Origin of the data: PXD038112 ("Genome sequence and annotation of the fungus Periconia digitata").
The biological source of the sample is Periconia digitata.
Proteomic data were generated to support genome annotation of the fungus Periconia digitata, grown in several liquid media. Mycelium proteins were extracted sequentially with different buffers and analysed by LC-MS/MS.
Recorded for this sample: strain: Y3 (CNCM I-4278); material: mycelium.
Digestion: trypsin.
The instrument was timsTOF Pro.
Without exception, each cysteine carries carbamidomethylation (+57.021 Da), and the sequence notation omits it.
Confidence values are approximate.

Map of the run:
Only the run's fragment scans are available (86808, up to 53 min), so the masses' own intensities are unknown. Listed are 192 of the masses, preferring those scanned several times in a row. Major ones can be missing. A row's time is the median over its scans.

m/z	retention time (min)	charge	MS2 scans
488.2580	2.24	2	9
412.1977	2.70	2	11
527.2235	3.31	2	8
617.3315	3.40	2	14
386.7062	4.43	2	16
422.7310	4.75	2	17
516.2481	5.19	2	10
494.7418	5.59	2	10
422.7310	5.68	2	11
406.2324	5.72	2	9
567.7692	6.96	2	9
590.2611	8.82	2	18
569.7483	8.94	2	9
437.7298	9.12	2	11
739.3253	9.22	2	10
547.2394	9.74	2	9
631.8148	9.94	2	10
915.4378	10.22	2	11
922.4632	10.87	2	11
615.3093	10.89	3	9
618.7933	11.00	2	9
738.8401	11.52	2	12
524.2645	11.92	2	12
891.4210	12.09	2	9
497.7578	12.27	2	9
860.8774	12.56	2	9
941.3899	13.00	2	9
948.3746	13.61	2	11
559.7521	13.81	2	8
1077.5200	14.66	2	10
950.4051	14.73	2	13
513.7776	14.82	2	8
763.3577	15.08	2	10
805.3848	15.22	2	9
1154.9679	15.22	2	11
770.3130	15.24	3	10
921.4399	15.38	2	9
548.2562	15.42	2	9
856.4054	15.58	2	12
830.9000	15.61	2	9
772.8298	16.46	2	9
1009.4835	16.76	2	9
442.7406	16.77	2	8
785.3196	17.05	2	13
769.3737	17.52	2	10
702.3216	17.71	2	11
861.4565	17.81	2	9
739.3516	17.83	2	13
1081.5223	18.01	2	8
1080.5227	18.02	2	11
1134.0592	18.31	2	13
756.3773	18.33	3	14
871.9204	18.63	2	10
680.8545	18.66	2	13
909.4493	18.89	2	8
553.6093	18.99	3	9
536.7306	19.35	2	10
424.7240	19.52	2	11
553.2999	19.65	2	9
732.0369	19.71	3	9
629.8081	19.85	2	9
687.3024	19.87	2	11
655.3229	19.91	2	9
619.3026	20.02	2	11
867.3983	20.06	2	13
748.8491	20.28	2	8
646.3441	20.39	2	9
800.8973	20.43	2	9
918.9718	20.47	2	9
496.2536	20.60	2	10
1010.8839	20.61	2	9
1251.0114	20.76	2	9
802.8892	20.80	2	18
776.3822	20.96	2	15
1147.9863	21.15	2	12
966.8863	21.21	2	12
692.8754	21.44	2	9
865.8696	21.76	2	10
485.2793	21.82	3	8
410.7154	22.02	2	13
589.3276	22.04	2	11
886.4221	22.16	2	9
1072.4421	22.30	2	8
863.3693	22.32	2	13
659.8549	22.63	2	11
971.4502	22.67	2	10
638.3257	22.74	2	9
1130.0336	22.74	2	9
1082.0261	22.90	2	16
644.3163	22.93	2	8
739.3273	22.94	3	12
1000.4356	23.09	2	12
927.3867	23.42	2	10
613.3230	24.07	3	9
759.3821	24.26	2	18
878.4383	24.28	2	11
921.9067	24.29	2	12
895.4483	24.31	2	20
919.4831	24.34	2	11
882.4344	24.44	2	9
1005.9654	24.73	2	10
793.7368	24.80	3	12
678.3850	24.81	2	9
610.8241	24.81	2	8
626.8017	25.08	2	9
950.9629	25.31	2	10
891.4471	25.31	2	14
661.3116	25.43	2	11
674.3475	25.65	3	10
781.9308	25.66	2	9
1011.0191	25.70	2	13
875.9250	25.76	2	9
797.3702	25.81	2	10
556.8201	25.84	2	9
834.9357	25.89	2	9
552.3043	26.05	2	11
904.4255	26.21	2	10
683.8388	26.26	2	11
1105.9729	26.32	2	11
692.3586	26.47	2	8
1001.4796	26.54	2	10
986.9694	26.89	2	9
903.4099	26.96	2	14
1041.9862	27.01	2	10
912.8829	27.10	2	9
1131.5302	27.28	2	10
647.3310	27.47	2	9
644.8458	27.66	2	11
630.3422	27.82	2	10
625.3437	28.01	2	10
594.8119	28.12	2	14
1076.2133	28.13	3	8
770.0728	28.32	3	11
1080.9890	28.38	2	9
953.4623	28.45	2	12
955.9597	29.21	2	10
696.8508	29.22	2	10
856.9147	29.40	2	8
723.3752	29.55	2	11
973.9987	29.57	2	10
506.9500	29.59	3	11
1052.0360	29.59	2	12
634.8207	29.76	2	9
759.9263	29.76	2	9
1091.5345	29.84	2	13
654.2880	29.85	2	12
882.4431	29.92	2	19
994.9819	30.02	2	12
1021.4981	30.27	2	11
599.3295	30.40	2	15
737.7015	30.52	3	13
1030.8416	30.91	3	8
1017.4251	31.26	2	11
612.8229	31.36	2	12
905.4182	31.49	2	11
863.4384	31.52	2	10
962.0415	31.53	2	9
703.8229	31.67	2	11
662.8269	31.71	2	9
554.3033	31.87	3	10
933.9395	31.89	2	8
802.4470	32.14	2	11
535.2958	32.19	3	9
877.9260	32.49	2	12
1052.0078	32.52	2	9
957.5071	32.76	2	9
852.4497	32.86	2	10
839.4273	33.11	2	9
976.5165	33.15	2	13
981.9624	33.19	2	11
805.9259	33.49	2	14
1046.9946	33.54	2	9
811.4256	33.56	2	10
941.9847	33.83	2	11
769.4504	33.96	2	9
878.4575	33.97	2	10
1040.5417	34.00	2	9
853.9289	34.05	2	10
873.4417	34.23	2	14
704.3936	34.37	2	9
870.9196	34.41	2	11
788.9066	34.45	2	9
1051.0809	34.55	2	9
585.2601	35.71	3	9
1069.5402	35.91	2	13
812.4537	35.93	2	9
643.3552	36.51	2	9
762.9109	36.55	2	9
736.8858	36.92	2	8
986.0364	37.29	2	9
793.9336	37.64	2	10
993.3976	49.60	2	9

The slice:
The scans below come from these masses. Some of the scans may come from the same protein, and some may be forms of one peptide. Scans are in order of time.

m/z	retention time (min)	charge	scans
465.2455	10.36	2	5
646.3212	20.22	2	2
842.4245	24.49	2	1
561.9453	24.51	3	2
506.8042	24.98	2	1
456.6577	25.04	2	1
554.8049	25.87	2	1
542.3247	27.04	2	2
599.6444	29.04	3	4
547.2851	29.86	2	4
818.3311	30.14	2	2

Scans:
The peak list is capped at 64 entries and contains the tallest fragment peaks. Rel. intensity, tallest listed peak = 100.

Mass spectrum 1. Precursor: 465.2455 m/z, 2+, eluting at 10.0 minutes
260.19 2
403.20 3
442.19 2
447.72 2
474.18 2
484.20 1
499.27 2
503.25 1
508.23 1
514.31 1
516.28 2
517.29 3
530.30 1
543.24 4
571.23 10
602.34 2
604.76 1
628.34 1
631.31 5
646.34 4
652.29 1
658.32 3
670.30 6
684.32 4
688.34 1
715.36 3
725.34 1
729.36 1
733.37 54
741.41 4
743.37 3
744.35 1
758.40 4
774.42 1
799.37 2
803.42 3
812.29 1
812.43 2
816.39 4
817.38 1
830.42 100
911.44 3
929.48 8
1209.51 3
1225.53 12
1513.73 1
Peptide candidates:
  VPSEQEIK, probability 0.99
Assigned peaks:
260.19 2 y2
403.20 3 ?
442.19 2 int(PSEQ)
447.72 2 ?
474.18 2 int(SEQE)
484.20 1 ?
499.27 2 ?
503.25 1 ?
508.23 1 ?
514.31 1 ?
516.28 2 ?
517.29 3 y4
530.30 1 ?
543.24 4 ?
571.23 10 int(PSEQE)
602.34 2 ?
604.76 1 ?
628.34 1 ?
631.31 5 ?
646.34 4 y5
652.29 1 b6-H2O
658.32 3 ?
670.30 6 b6
684.32 4 int(PSEQEI)
688.34 1 ?
715.36 3 y6-H2O
725.34 1 ?
729.36 1 ?
733.37 54 y6
741.41 4 ?
743.37 3 ?
744.35 1 ?
758.40 4 ?
774.42 1 ?
799.37 2 ?
803.42 3 ?
812.29 1 ?
812.43 2 ?
816.39 4 ?
817.38 1 ?
830.42 100 y7
911.44 3 ?
929.48 8 parent
1209.51 3 ?
1225.53 12 ?
1513.73 1 ?

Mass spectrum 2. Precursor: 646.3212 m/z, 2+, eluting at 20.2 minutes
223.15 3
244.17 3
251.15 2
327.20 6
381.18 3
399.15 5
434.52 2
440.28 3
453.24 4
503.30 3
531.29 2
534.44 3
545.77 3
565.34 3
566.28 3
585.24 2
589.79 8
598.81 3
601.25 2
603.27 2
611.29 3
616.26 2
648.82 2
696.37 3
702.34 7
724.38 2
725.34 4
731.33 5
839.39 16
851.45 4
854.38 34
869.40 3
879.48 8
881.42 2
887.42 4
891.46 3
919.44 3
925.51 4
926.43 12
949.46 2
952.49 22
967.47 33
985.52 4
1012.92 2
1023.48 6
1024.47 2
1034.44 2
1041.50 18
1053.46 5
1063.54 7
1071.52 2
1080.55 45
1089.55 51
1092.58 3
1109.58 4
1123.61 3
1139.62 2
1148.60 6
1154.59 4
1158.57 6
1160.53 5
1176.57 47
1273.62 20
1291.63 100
Peptide candidates:
  HIGPGVYDIHSP, probability 0.99
Assigned peaks:
223.15 3 a2
244.17 3 ?
251.15 2 ?
327.20 6 ?
381.18 3 ?
399.15 5 ?
434.52 2 ?
440.28 3 ?
453.24 4 y4
503.30 3 ?
531.29 2 ?
534.44 3 ?
545.77 3 ?
565.34 3 ?
566.28 3 ?
585.24 2 ?
589.79 8 ?
598.81 3 ?
601.25 2 ?
603.27 2 ?
611.29 3 ?
616.26 2 ?
648.82 2 ?
696.37 3 ?
702.34 7 ?
724.38 2 b7
725.34 4 ?
731.33 5 y6
839.39 16 b8
851.45 4 ?
854.38 34 ?
869.40 3 ?
879.48 8 ?
881.42 2 ?
887.42 4 y8
891.46 3 ?
919.44 3 ?
925.51 4 ?
926.43 12 ?
949.46 2 ?
952.49 22 b9
967.47 33 ?
985.52 4 ?
1012.92 2 ?
1023.48 6 y10-H2O
1024.47 2 ?
1034.44 2 ?
1041.50 18 y10
1053.46 5 ?
1063.54 7 ?
1071.52 2 b10-H2O
1080.55 45 ?
1089.55 51 b10
1092.58 3 ?
1109.58 4 ?
1123.61 3 ?
1139.62 2 ?
1148.60 6 ?
1154.59 4 y11
1158.57 6 b11-H2O
1160.53 5 ?
1176.57 47 b11
1273.62 20 ?
1291.63 100 parent

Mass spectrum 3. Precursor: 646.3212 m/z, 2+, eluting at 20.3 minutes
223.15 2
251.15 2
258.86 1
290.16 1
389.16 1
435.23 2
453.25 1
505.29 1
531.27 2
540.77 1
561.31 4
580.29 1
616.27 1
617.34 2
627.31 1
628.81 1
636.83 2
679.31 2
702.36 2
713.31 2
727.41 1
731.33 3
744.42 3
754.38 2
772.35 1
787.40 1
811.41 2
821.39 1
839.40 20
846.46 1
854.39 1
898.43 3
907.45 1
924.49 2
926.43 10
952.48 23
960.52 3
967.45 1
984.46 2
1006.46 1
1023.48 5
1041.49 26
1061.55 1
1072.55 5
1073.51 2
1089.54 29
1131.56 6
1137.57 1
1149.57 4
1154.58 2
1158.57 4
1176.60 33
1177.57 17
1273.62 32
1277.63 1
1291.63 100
The same precursor as scan 2 and at about the same time. Shared peaks include that scan's b8, b9, b10, y4, y6, y10 and y11.
Peptide candidates:
  HIGPGVYDIHSP, probability 0.99
Assigned peaks:
223.15 2 ?
251.15 2 b2
258.86 1 ?
290.16 1 b3-H2O
389.16 1 ?
435.23 2 y4-H2O
453.25 1 y4
505.29 1 ?
531.27 2 ?
540.77 1 ?
561.31 4 b6
580.29 1 ?
616.27 1 ?
617.34 2 ?
627.31 1 ?
628.81 1 ?
636.83 2 ?
679.31 2 ?
702.36 2 ?
713.31 2 ?
727.41 1 ?
731.33 3 y6
744.42 3 ?
754.38 2 ?
772.35 1 ?
787.40 1 ?
811.41 2 a8
821.39 1 b8-H2O
839.40 20 b8
846.46 1 ?
854.39 1 ?
898.43 3 ?
907.45 1 ?
924.49 2 a9
926.43 10 ?
952.48 23 b9
960.52 3 ?
967.45 1 ?
984.46 2 y9
1006.46 1 ?
1023.48 5 y10-H2O
1041.49 26 y10
1061.55 1 a10
1072.55 5 ?
1073.51 2 ?
1089.54 29 b10
1131.56 6 ?
1137.57 1 ?
1149.57 4 ?
1154.58 2 y11
1158.57 4 b11-H2O
1176.60 33 ?
1177.57 17 ?
1273.62 32 ?
1277.63 1 ?
1291.63 100 parent

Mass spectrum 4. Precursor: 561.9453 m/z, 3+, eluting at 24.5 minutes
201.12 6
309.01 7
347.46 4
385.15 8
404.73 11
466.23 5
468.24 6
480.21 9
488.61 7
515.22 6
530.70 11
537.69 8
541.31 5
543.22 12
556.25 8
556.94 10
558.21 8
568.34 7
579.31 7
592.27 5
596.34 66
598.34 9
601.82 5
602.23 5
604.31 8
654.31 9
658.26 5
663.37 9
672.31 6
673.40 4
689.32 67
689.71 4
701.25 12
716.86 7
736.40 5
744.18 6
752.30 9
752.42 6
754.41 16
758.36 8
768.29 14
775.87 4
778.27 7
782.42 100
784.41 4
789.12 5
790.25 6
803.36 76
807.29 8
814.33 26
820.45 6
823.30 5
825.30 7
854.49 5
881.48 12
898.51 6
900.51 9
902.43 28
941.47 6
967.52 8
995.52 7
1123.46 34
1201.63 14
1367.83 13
Peptide candidates:
  KPEQLWVNPDCGLK, probability 0.90
Assigned peaks:
201.12 6 ?
309.01 7 ?
347.46 4 ?
385.15 8 ?
404.73 11 ?
466.23 5 b4-NH3
468.24 6 int(PEQL)
480.21 9 ?
488.61 7 ?
515.22 6 ?
530.70 11 ?
537.69 8 ?
541.31 5 ?
543.22 12 int(PDCGL)
556.25 8 ?
556.94 10 ?
558.21 8 ?
568.34 7 a5
579.31 7 b5-NH3
592.27 5 y5
596.34 66 b5
598.34 9 ?
601.82 5 ?
602.23 5 ?
604.31 8 b10^2
654.31 9 ?
658.26 5 ?
663.37 9 ?
672.31 6 y6-NH3
673.40 4 ?
689.32 67 y6
689.71 4 ?
701.25 12 ?
716.86 7 ?
736.40 5 ?
744.18 6 ?
752.30 9 ?
752.42 6 ?
754.41 16 ?
758.36 8 ?
768.29 14 ?
775.87 4 ?
778.27 7 ?
782.42 100 b6
784.41 4 ?
789.12 5 ?
790.25 6 ?
803.36 76 y7
807.29 8 ?
814.33 26 ?
820.45 6 ?
823.30 5 ?
825.30 7 ?
854.49 5 ?
881.48 12 b7
898.51 6 ?
900.51 9 ?
902.43 28 y8
941.47 6 ?
967.52 8 ?
995.52 7 b8
1123.46 34 ?
1201.63 14 ?
1367.83 13 ?

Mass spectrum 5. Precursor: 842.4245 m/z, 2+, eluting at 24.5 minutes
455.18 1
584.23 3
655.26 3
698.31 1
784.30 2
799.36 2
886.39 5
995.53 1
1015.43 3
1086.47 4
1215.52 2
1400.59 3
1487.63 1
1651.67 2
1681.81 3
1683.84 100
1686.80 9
Peptide candidates:
  KPEQLWVNPDCGLK, probability 0.30
Assigned peaks:
455.18 1 ?
584.23 3 ?
655.26 3 ?
698.31 1 ?
784.30 2 ?
799.36 2 ?
886.39 5 ?
995.53 1 b8
1015.43 3 ?
1086.47 4 ?
1215.52 2 ?
1400.59 3 ?
1487.63 1 ?
1651.67 2 ?
1681.81 3 ?
1683.84 100 ?
1686.80 9 ?

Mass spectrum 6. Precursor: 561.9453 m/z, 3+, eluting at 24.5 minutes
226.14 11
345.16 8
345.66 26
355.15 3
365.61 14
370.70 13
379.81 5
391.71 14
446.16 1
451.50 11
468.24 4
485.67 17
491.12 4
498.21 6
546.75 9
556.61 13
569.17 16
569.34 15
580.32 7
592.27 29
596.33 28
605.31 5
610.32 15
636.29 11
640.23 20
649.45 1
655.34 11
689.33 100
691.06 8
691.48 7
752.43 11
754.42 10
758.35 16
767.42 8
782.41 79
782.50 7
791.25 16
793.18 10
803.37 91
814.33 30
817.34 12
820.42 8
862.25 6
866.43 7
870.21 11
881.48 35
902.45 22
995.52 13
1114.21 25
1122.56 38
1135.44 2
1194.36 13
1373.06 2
Same precursor as scan 4 and at about the same time. Shared peaks include scan 4's b5, b6, b7, b8, y5, y6, y7 and y8.
Peptide candidates:
  KPEQLWVNPDCGLK, probability 0.85
Assigned peaks:
226.14 11 ?
345.16 8 y6^2
345.66 26 ?
355.15 3 int(PEQ)
365.61 14 ?
370.70 13 ?
379.81 5 ?
391.71 14 b6^2
446.16 1 int(DCGL)
451.50 11 ?
468.24 4 int(PEQL)
485.67 17 ?
491.12 4 ?
498.21 6 ?
546.75 9 ?
556.61 13 ?
569.17 16 ?
569.34 15 ?
580.32 7 ?
592.27 29 y5
596.33 28 b5
605.31 5 ?
610.32 15 ?
636.29 11 ?
640.23 20 ?
649.45 1 ?
655.34 11 ?
689.33 100 y6
691.06 8 ?
691.48 7 ?
752.43 11 ?
754.42 10 ?
758.35 16 ?
767.42 8 ?
782.41 79 b6
782.50 7 ?
791.25 16 ?
793.18 10 ?
803.37 91 y7
814.33 30 ?
817.34 12 ?
820.42 8 ?
862.25 6 ?
866.43 7 ?
870.21 11 ?
881.48 35 b7
902.45 22 y8
995.52 13 b8
1114.21 25 ?
1122.56 38 ?
1135.44 2 ?
1194.36 13 ?
1373.06 2 ?

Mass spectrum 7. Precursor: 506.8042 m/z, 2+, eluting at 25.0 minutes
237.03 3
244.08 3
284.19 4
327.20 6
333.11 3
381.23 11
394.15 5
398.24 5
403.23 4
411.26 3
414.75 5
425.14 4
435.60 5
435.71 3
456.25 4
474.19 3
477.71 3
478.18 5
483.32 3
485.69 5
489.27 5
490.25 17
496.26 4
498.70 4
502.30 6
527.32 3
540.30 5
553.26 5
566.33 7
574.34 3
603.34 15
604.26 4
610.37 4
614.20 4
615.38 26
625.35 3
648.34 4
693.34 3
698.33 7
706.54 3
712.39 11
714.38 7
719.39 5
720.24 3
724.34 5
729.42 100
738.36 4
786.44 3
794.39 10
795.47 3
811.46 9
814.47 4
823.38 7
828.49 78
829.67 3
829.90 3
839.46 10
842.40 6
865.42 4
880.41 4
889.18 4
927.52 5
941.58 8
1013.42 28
Peptide candidates:
  ALVNLVNAAK, probability 0.99
Assigned peaks:
237.03 3 ?
244.08 3 ?
284.19 4 b3
327.20 6 ?
333.11 3 ?
381.23 11 ?
394.15 5 ?
398.24 5 b4
403.23 4 y4
411.26 3 ?
414.75 5 y8^2
425.14 4 ?
435.60 5 ?
435.71 3 ?
456.25 4 ?
474.19 3 ?
477.71 3 ?
478.18 5 ?
483.32 3 ?
485.69 5 ?
489.27 5 ?
490.25 17 ?
496.26 4 ?
498.70 4 ?
502.30 6 y5
527.32 3 ?
540.30 5 ?
553.26 5 ?
566.33 7 ?
574.34 3 ?
603.34 15 ?
604.26 4 ?
610.37 4 ?
614.20 4 ?
615.38 26 y6
625.35 3 ?
648.34 4 ?
693.34 3 ?
698.33 7 ?
706.54 3 ?
712.39 11 y7-NH3
714.38 7 ?
719.39 5 ?
720.24 3 ?
724.34 5 ?
729.42 100 y7
738.36 4 ?
786.44 3 ?
794.39 10 ?
795.47 3 b8
811.46 9 y8-NH3
814.47 4 ?
823.38 7 ?
828.49 78 y8
829.67 3 ?
829.90 3 ?
839.46 10 ?
842.40 6 ?
865.42 4 ?
880.41 4 ?
889.18 4 ?
927.52 5 ?
941.58 8 y9
1013.42 28 ?

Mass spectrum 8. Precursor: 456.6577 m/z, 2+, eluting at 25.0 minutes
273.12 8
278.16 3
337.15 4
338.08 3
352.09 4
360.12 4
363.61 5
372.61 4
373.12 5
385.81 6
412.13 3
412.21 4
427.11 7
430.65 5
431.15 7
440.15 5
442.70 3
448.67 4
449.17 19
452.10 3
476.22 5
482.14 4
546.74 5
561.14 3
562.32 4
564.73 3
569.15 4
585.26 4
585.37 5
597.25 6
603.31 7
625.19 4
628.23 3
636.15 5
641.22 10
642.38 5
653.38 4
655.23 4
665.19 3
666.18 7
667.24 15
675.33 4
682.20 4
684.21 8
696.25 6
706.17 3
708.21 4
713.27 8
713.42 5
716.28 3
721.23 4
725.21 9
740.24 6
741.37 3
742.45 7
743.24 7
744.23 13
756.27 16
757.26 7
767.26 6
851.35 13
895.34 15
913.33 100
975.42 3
Peptide candidates: unknown

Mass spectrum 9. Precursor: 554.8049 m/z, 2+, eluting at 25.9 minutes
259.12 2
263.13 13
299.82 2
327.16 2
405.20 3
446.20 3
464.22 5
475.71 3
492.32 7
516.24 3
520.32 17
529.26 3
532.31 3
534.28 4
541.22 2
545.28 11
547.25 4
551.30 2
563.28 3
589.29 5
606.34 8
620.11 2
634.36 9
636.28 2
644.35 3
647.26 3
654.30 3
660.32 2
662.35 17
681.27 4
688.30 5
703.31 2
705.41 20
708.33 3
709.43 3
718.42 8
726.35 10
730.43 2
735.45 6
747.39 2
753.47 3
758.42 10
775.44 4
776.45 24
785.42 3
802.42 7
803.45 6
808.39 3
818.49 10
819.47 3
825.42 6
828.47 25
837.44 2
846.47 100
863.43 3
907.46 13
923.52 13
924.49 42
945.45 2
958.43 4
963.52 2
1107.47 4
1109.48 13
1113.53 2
Peptide candidates: none found

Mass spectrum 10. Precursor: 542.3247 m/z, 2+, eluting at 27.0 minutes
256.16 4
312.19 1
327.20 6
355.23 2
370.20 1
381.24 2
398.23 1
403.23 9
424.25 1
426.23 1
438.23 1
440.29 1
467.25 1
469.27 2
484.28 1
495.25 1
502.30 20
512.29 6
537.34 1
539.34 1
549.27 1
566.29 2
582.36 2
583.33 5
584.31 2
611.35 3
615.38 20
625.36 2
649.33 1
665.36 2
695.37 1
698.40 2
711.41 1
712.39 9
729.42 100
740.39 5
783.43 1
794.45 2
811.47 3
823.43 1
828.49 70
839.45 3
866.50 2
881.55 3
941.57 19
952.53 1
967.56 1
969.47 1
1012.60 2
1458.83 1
Against scan 7, this peptide measures about 71.04 Da heavier. Shared peaks include scan 7's y4, y5, y6, y7, y8 and y9. Shifted by that mass: that scan's b3 to 355.23 (b4 here), b8 to 866.50 (b9 here).
Peptide candidates:
  AALVNLVNAAK, probability 0.99
Assigned peaks:
256.16 4 b3
312.19 1 ?
327.20 6 ?
355.23 2 b4
370.20 1 ?
381.24 2 ?
398.23 1 int(ALVN)
403.23 9 y4
424.25 1 ?
426.23 1 ?
438.23 1 ?
440.29 1 ?
467.25 1 ?
469.27 2 b5
484.28 1 ?
495.25 1 ?
502.30 20 y5
512.29 6 ?
537.34 1 ?
539.34 1 ?
549.27 1 ?
566.29 2 ?
582.36 2 b6
583.33 5 ?
584.31 2 ?
611.35 3 ?
615.38 20 y6
625.36 2 ?
649.33 1 ?
665.36 2 ?
695.37 1 ?
698.40 2 ?
711.41 1 ?
712.39 9 y7-NH3
729.42 100 y7
740.39 5 ?
783.43 1 ?
794.45 2 ?
811.47 3 y8-NH3
823.43 1 ?
828.49 70 y8
839.45 3 ?
866.50 2 b9
881.55 3 ?
941.57 19 y9
952.53 1 ?
967.56 1 ?
969.47 1 ?
1012.60 2 y10
1458.83 1 ?

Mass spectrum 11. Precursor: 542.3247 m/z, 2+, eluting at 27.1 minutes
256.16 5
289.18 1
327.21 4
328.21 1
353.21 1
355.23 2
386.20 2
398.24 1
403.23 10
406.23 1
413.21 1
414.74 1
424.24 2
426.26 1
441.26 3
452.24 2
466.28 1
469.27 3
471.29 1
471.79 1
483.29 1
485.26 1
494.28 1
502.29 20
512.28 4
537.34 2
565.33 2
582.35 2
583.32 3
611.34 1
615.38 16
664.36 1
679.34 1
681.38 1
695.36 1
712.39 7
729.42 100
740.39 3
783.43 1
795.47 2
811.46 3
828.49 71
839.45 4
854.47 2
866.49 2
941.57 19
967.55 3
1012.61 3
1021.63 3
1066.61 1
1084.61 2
The same precursor as scan 10 and at about the same time. Shared peaks include that scan's b9, y4, y5, y6, y7, y8, y9 and y10.
Peptide candidates:
  AALVNLVNAAK, probability 0.99
Assigned peaks:
256.16 5 b3
289.18 1 y3
327.21 4 ?
328.21 1 ?
353.21 1 ?
355.23 2 b4
386.20 2 y4-NH3
398.24 1 int(ALVN)
403.23 10 y4
406.23 1 y8-NH3^2
413.21 1 ?
414.74 1 y8^2
424.24 2 ?
426.26 1 ?
441.26 3 ?
452.24 2 b5-NH3
466.28 1 ?
469.27 3 b5
471.29 1 y9^2
471.79 1 ?
483.29 1 ?
485.26 1 y5-NH3
494.28 1 ?
502.29 20 y5
512.28 4 ?
537.34 2 ?
565.33 2 b6-NH3
582.35 2 b6
583.32 3 ?
611.34 1 ?
615.38 16 y6
664.36 1 ?
679.34 1 ?
681.38 1 ?
695.36 1 ?
712.39 7 y7-NH3
729.42 100 y7
740.39 3 ?
783.43 1 ?
795.47 2 b8
811.46 3 y8-NH3
828.49 71 y8
839.45 4 ?
854.47 2 ?
866.49 2 b9
941.57 19 y9
967.55 3 ?
1012.61 3 y10
1021.63 3 ?
1066.61 1 ?
1084.61 2 ?

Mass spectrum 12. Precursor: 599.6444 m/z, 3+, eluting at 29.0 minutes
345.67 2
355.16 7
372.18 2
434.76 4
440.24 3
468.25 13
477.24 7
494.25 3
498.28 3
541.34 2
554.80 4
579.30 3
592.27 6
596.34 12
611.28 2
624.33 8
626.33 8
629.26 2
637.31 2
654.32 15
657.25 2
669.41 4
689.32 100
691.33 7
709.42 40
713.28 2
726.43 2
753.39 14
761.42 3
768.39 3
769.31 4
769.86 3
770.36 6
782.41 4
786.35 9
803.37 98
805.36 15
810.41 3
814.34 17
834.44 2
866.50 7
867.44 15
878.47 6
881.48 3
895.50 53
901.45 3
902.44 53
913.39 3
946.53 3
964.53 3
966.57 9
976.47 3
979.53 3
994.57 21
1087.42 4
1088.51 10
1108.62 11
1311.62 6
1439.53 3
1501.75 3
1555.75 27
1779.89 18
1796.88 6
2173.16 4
Compared with scan 4, the neutral mass is about 113.10 Da heavier. Shared peaks include that scan's y5, y6, y7 and y8. Moved by the same mass: that scan's b5 to 709.42 (b6 here), b6 to 895.50 (b7 here), b7 to 994.57 (b8 here), b8 to 1108.62 (b9 here).
Peptide candidates:
  LKPEQLWVNPDCGLK, probability 0.99
Assigned peaks:
345.67 2 ?
355.16 7 int(PEQ)
372.18 2 ?
434.76 4 ?
440.24 3 ?
468.25 13 ?
477.24 7 y4
494.25 3 ?
498.28 3 ?
541.34 2 ?
554.80 4 b9^2
579.30 3 b5-NH3
592.27 6 y5
596.34 12 b5
611.28 2 ?
624.33 8 ?
626.33 8 ?
629.26 2 ?
637.31 2 ?
654.32 15 int(PEQLW)
657.25 2 ?
669.41 4 ?
689.32 100 y6
691.33 7 ?
709.42 40 b6
713.28 2 ?
726.43 2 ?
753.39 14 int(PEQLWV)
761.42 3 ?
768.39 3 ?
769.31 4 ?
769.86 3 y13-NH3^2
770.36 6 ?
782.41 4 ?
786.35 9 y7-NH3
803.37 98 y7
805.36 15 ?
810.41 3 ?
814.34 17 ?
834.44 2 ?
866.50 7 ?
867.44 15 ?
878.47 6 b7-NH3
881.48 3 ?
895.50 53 b7
901.45 3 ?
902.44 53 y8
913.39 3 ?
946.53 3 ?
964.53 3 ?
966.57 9 a8
976.47 3 ?
979.53 3 ?
994.57 21 b8
1087.42 4 ?
1088.51 10 y9
1108.62 11 b9
1311.62 6 y11-H2O
1439.53 3 ?
1501.75 3 ?
1555.75 27 y13
1779.89 18 ?
1796.88 6 ?
2173.16 4 ?

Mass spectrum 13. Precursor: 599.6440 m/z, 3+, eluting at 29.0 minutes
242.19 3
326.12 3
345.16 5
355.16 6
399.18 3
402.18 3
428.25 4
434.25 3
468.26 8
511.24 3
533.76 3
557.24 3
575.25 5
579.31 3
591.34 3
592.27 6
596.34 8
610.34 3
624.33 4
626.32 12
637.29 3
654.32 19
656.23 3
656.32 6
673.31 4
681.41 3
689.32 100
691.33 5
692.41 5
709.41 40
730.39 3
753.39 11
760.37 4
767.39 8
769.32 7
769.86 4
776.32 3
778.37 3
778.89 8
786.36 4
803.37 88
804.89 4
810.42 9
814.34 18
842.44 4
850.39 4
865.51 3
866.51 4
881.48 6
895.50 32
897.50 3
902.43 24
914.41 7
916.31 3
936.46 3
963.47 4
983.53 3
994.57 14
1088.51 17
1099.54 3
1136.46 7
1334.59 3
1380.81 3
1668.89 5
Same precursor as scan 12 and at about the same time. The peaks in common include scan 12's b6, b7, b8, y5, y6, y7, y8 and y9.
Peptide candidates:
  LKPEQLWVNPDCGLK, probability 0.99
Assigned peaks:
242.19 3 ?
326.12 3 ?
345.16 5 y6^2
355.16 6 int(PEQ)
399.18 3 ?
402.18 3 y7^2
428.25 4 ?
434.25 3 ?
468.26 8 ?
511.24 3 ?
533.76 3 ?
557.24 3 ?
575.25 5 y5-NH3
579.31 3 b5-NH3
591.34 3 ?
592.27 6 y5
596.34 8 b5
610.34 3 ?
624.33 4 ?
626.32 12 ?
637.29 3 ?
654.32 19 int(PEQLW)
656.23 3 ?
656.32 6 y11-H2O^2
673.31 4 ?
681.41 3 ?
689.32 100 y6
691.33 5 ?
692.41 5 b6-NH3
709.41 40 b6
730.39 3 ?
753.39 11 ?
760.37 4 b13-H2O^2
767.39 8 ?
769.32 7 ?
769.86 4 y13-NH3^2
776.32 3 ?
778.37 3 y13^2
778.89 8 ?
786.36 4 ?
803.37 88 y7
804.89 4 ?
810.42 9 ?
814.34 18 ?
842.44 4 ?
850.39 4 ?
865.51 3 ?
866.51 4 ?
881.48 6 ?
895.50 32 b7
897.50 3 ?
902.43 24 y8
914.41 7 ?
916.31 3 ?
936.46 3 ?
963.47 4 ?
983.53 3 ?
994.57 14 b8
1088.51 17 y9
1099.54 3 ?
1136.46 7 ?
1334.59 3 ?
1380.81 3 ?
1668.89 5 ?

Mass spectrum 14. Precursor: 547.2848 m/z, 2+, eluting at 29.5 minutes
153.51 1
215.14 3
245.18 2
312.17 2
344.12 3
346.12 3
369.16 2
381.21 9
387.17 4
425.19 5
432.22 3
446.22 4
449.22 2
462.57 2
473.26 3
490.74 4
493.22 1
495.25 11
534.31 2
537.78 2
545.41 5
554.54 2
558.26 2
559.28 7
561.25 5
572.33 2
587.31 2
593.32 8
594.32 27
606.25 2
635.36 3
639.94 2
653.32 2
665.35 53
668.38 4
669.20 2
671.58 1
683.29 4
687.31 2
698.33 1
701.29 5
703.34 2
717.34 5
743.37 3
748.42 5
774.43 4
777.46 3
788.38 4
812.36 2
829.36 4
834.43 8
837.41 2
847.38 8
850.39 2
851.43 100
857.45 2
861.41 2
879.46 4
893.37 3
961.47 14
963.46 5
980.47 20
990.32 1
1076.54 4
Peptide candidates:
  LEWAVNSFK, probability 0.99
Assigned peaks:
153.51 1 ?
215.14 3 a2
245.18 2 ?
312.17 2 ?
344.12 3 ?
346.12 3 ?
369.16 2 ?
381.21 9 y3
387.17 4 int(EWA)
425.19 5 ?
432.22 3 ?
446.22 4 ?
449.22 2 ?
462.57 2 ?
473.26 3 ?
490.74 4 y8^2
493.22 1 ?
495.25 11 y4
534.31 2 ?
537.78 2 ?
545.41 5 ?
554.54 2 ?
558.26 2 ?
559.28 7 ?
561.25 5 ?
572.33 2 ?
587.31 2 ?
593.32 8 ?
594.32 27 y5
606.25 2 ?
635.36 3 ?
639.94 2 ?
653.32 2 ?
665.35 53 y6
668.38 4 ?
669.20 2 ?
671.58 1 ?
683.29 4 ?
687.31 2 ?
698.33 1 ?
701.29 5 ?
703.34 2 ?
717.34 5 ?
743.37 3 ?
748.42 5 ?
774.43 4 ?
777.46 3 ?
788.38 4 ?
812.36 2 ?
829.36 4 ?
834.43 8 ?
837.41 2 ?
847.38 8 ?
850.39 2 ?
851.43 100 y7
857.45 2 ?
861.41 2 ?
879.46 4 ?
893.37 3 ?
961.47 14 ?
963.46 5 ?
980.47 20 y8
990.32 1 ?
1076.54 4 ?

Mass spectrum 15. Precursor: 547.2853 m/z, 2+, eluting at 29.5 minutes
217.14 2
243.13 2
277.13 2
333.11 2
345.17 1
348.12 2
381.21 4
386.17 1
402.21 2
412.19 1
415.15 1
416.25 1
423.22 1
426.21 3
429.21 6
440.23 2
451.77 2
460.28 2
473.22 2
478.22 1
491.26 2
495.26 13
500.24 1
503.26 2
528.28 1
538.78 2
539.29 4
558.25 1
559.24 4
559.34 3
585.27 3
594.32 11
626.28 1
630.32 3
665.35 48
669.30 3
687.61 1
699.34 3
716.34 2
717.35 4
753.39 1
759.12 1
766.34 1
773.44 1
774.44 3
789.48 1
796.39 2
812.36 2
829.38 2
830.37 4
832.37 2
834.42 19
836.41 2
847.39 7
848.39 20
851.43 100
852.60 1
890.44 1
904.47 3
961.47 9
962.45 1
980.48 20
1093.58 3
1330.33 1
Same precursor as scan 14 and at about the same time. Recurring here: scan 14's y3, y4, y5, y6, y7 and y8.
Peptide candidates:
  LEWAVNSFK, probability 0.99
Assigned peaks:
217.14 2 ?
243.13 2 b2
277.13 2 ?
333.11 2 ?
345.17 1 ?
348.12 2 ?
381.21 4 y3
386.17 1 ?
402.21 2 ?
412.19 1 ?
415.15 1 ?
416.25 1 ?
423.22 1 ?
426.21 3 y7^2
429.21 6 b3
440.23 2 ?
451.77 2 ?
460.28 2 ?
473.22 2 ?
478.22 1 y4-NH3
491.26 2 ?
495.26 13 y4
500.24 1 b4
503.26 2 ?
528.28 1 ?
538.78 2 parent-NH3^2
539.29 4 ?
558.25 1 ?
559.24 4 ?
559.34 3 ?
585.27 3 ?
594.32 11 y5
626.28 1 ?
630.32 3 ?
665.35 48 y6
669.30 3 ?
687.61 1 ?
699.34 3 ?
716.34 2 ?
717.35 4 ?
753.39 1 ?
759.12 1 ?
766.34 1 ?
773.44 1 ?
774.44 3 ?
789.48 1 ?
796.39 2 ?
812.36 2 ?
829.38 2 ?
830.37 4 ?
832.37 2 ?
834.42 19 y7-NH3
836.41 2 ?
847.39 7 ?
848.39 20 ?
851.43 100 y7
852.60 1 ?
890.44 1 ?
904.47 3 ?
961.47 9 ?
962.45 1 y8-H2O
980.48 20 y8
1093.58 3 ?
1330.33 1 ?

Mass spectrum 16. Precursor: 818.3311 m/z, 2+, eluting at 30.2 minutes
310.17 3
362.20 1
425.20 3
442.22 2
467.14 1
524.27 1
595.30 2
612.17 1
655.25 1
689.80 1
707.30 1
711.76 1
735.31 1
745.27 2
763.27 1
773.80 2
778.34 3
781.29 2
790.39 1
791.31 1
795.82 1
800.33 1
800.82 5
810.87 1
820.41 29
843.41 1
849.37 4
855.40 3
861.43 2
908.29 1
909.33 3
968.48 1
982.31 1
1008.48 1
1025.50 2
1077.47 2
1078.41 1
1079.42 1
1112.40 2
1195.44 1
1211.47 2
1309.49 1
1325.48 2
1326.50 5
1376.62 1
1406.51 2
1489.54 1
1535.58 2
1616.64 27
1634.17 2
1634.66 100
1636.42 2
Peptide candidates: no peptide assigned

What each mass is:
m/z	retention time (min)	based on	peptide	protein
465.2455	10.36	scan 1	VPSEQEIK	5-methyltetrahydropteroyltriglutamate--homocysteine S-methyltransferase (A0A9W4XNT2)
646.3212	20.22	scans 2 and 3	HIGPGVYDIHSP	5-methyltetrahydropteroyltriglutamate--homocysteine S-methyltransferase (A0A9W4XNT2)
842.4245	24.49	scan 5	KPEQLWVNPDCGLK (only a guess)	5-methyltetrahydropteroyltriglutamate--homocysteine S-methyltransferase (A0A9W4XNT2), if the peptide is right
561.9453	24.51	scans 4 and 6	KPEQLWVNPDCGLK	5-methyltetrahydropteroyltriglutamate--homocysteine S-methyltransferase (A0A9W4XNT2)
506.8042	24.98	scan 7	ALVNLVNAAK	5-methyltetrahydropteroyltriglutamate--homocysteine S-methyltransferase (A0A9W4XNT2)
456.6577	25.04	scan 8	unlabelled	-
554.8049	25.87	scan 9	unlabelled	-
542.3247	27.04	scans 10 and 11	AALVNLVNAAK	5-methyltetrahydropteroyltriglutamate--homocysteine S-methyltransferase (A0A9W4XNT2)
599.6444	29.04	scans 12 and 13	LKPEQLWVNPDCGLK	5-methyltetrahydropteroyltriglutamate--homocysteine S-methyltransferase (A0A9W4XNT2)
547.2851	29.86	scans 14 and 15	LEWAVNSFK	5-methyltetrahydropteroyltriglutamate--homocysteine S-methyltransferase (A0A9W4XNT2)
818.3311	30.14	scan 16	unlabelled	-

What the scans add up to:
- Scans 1, 2, 3, 4, 6, 7, 10, 11, 12, 13, 14 and 15: 7 peptides of 5-methyltetrahydropteroyltriglutamate--homocysteine S-methyltransferase (PDIGIT_LOCUS11456, A0A9W4XNT2). These scans cover residues 628-636, 695-706, 708-715, 725-739 and 748-758 of its 766 residues. Scan 5 may belong here too.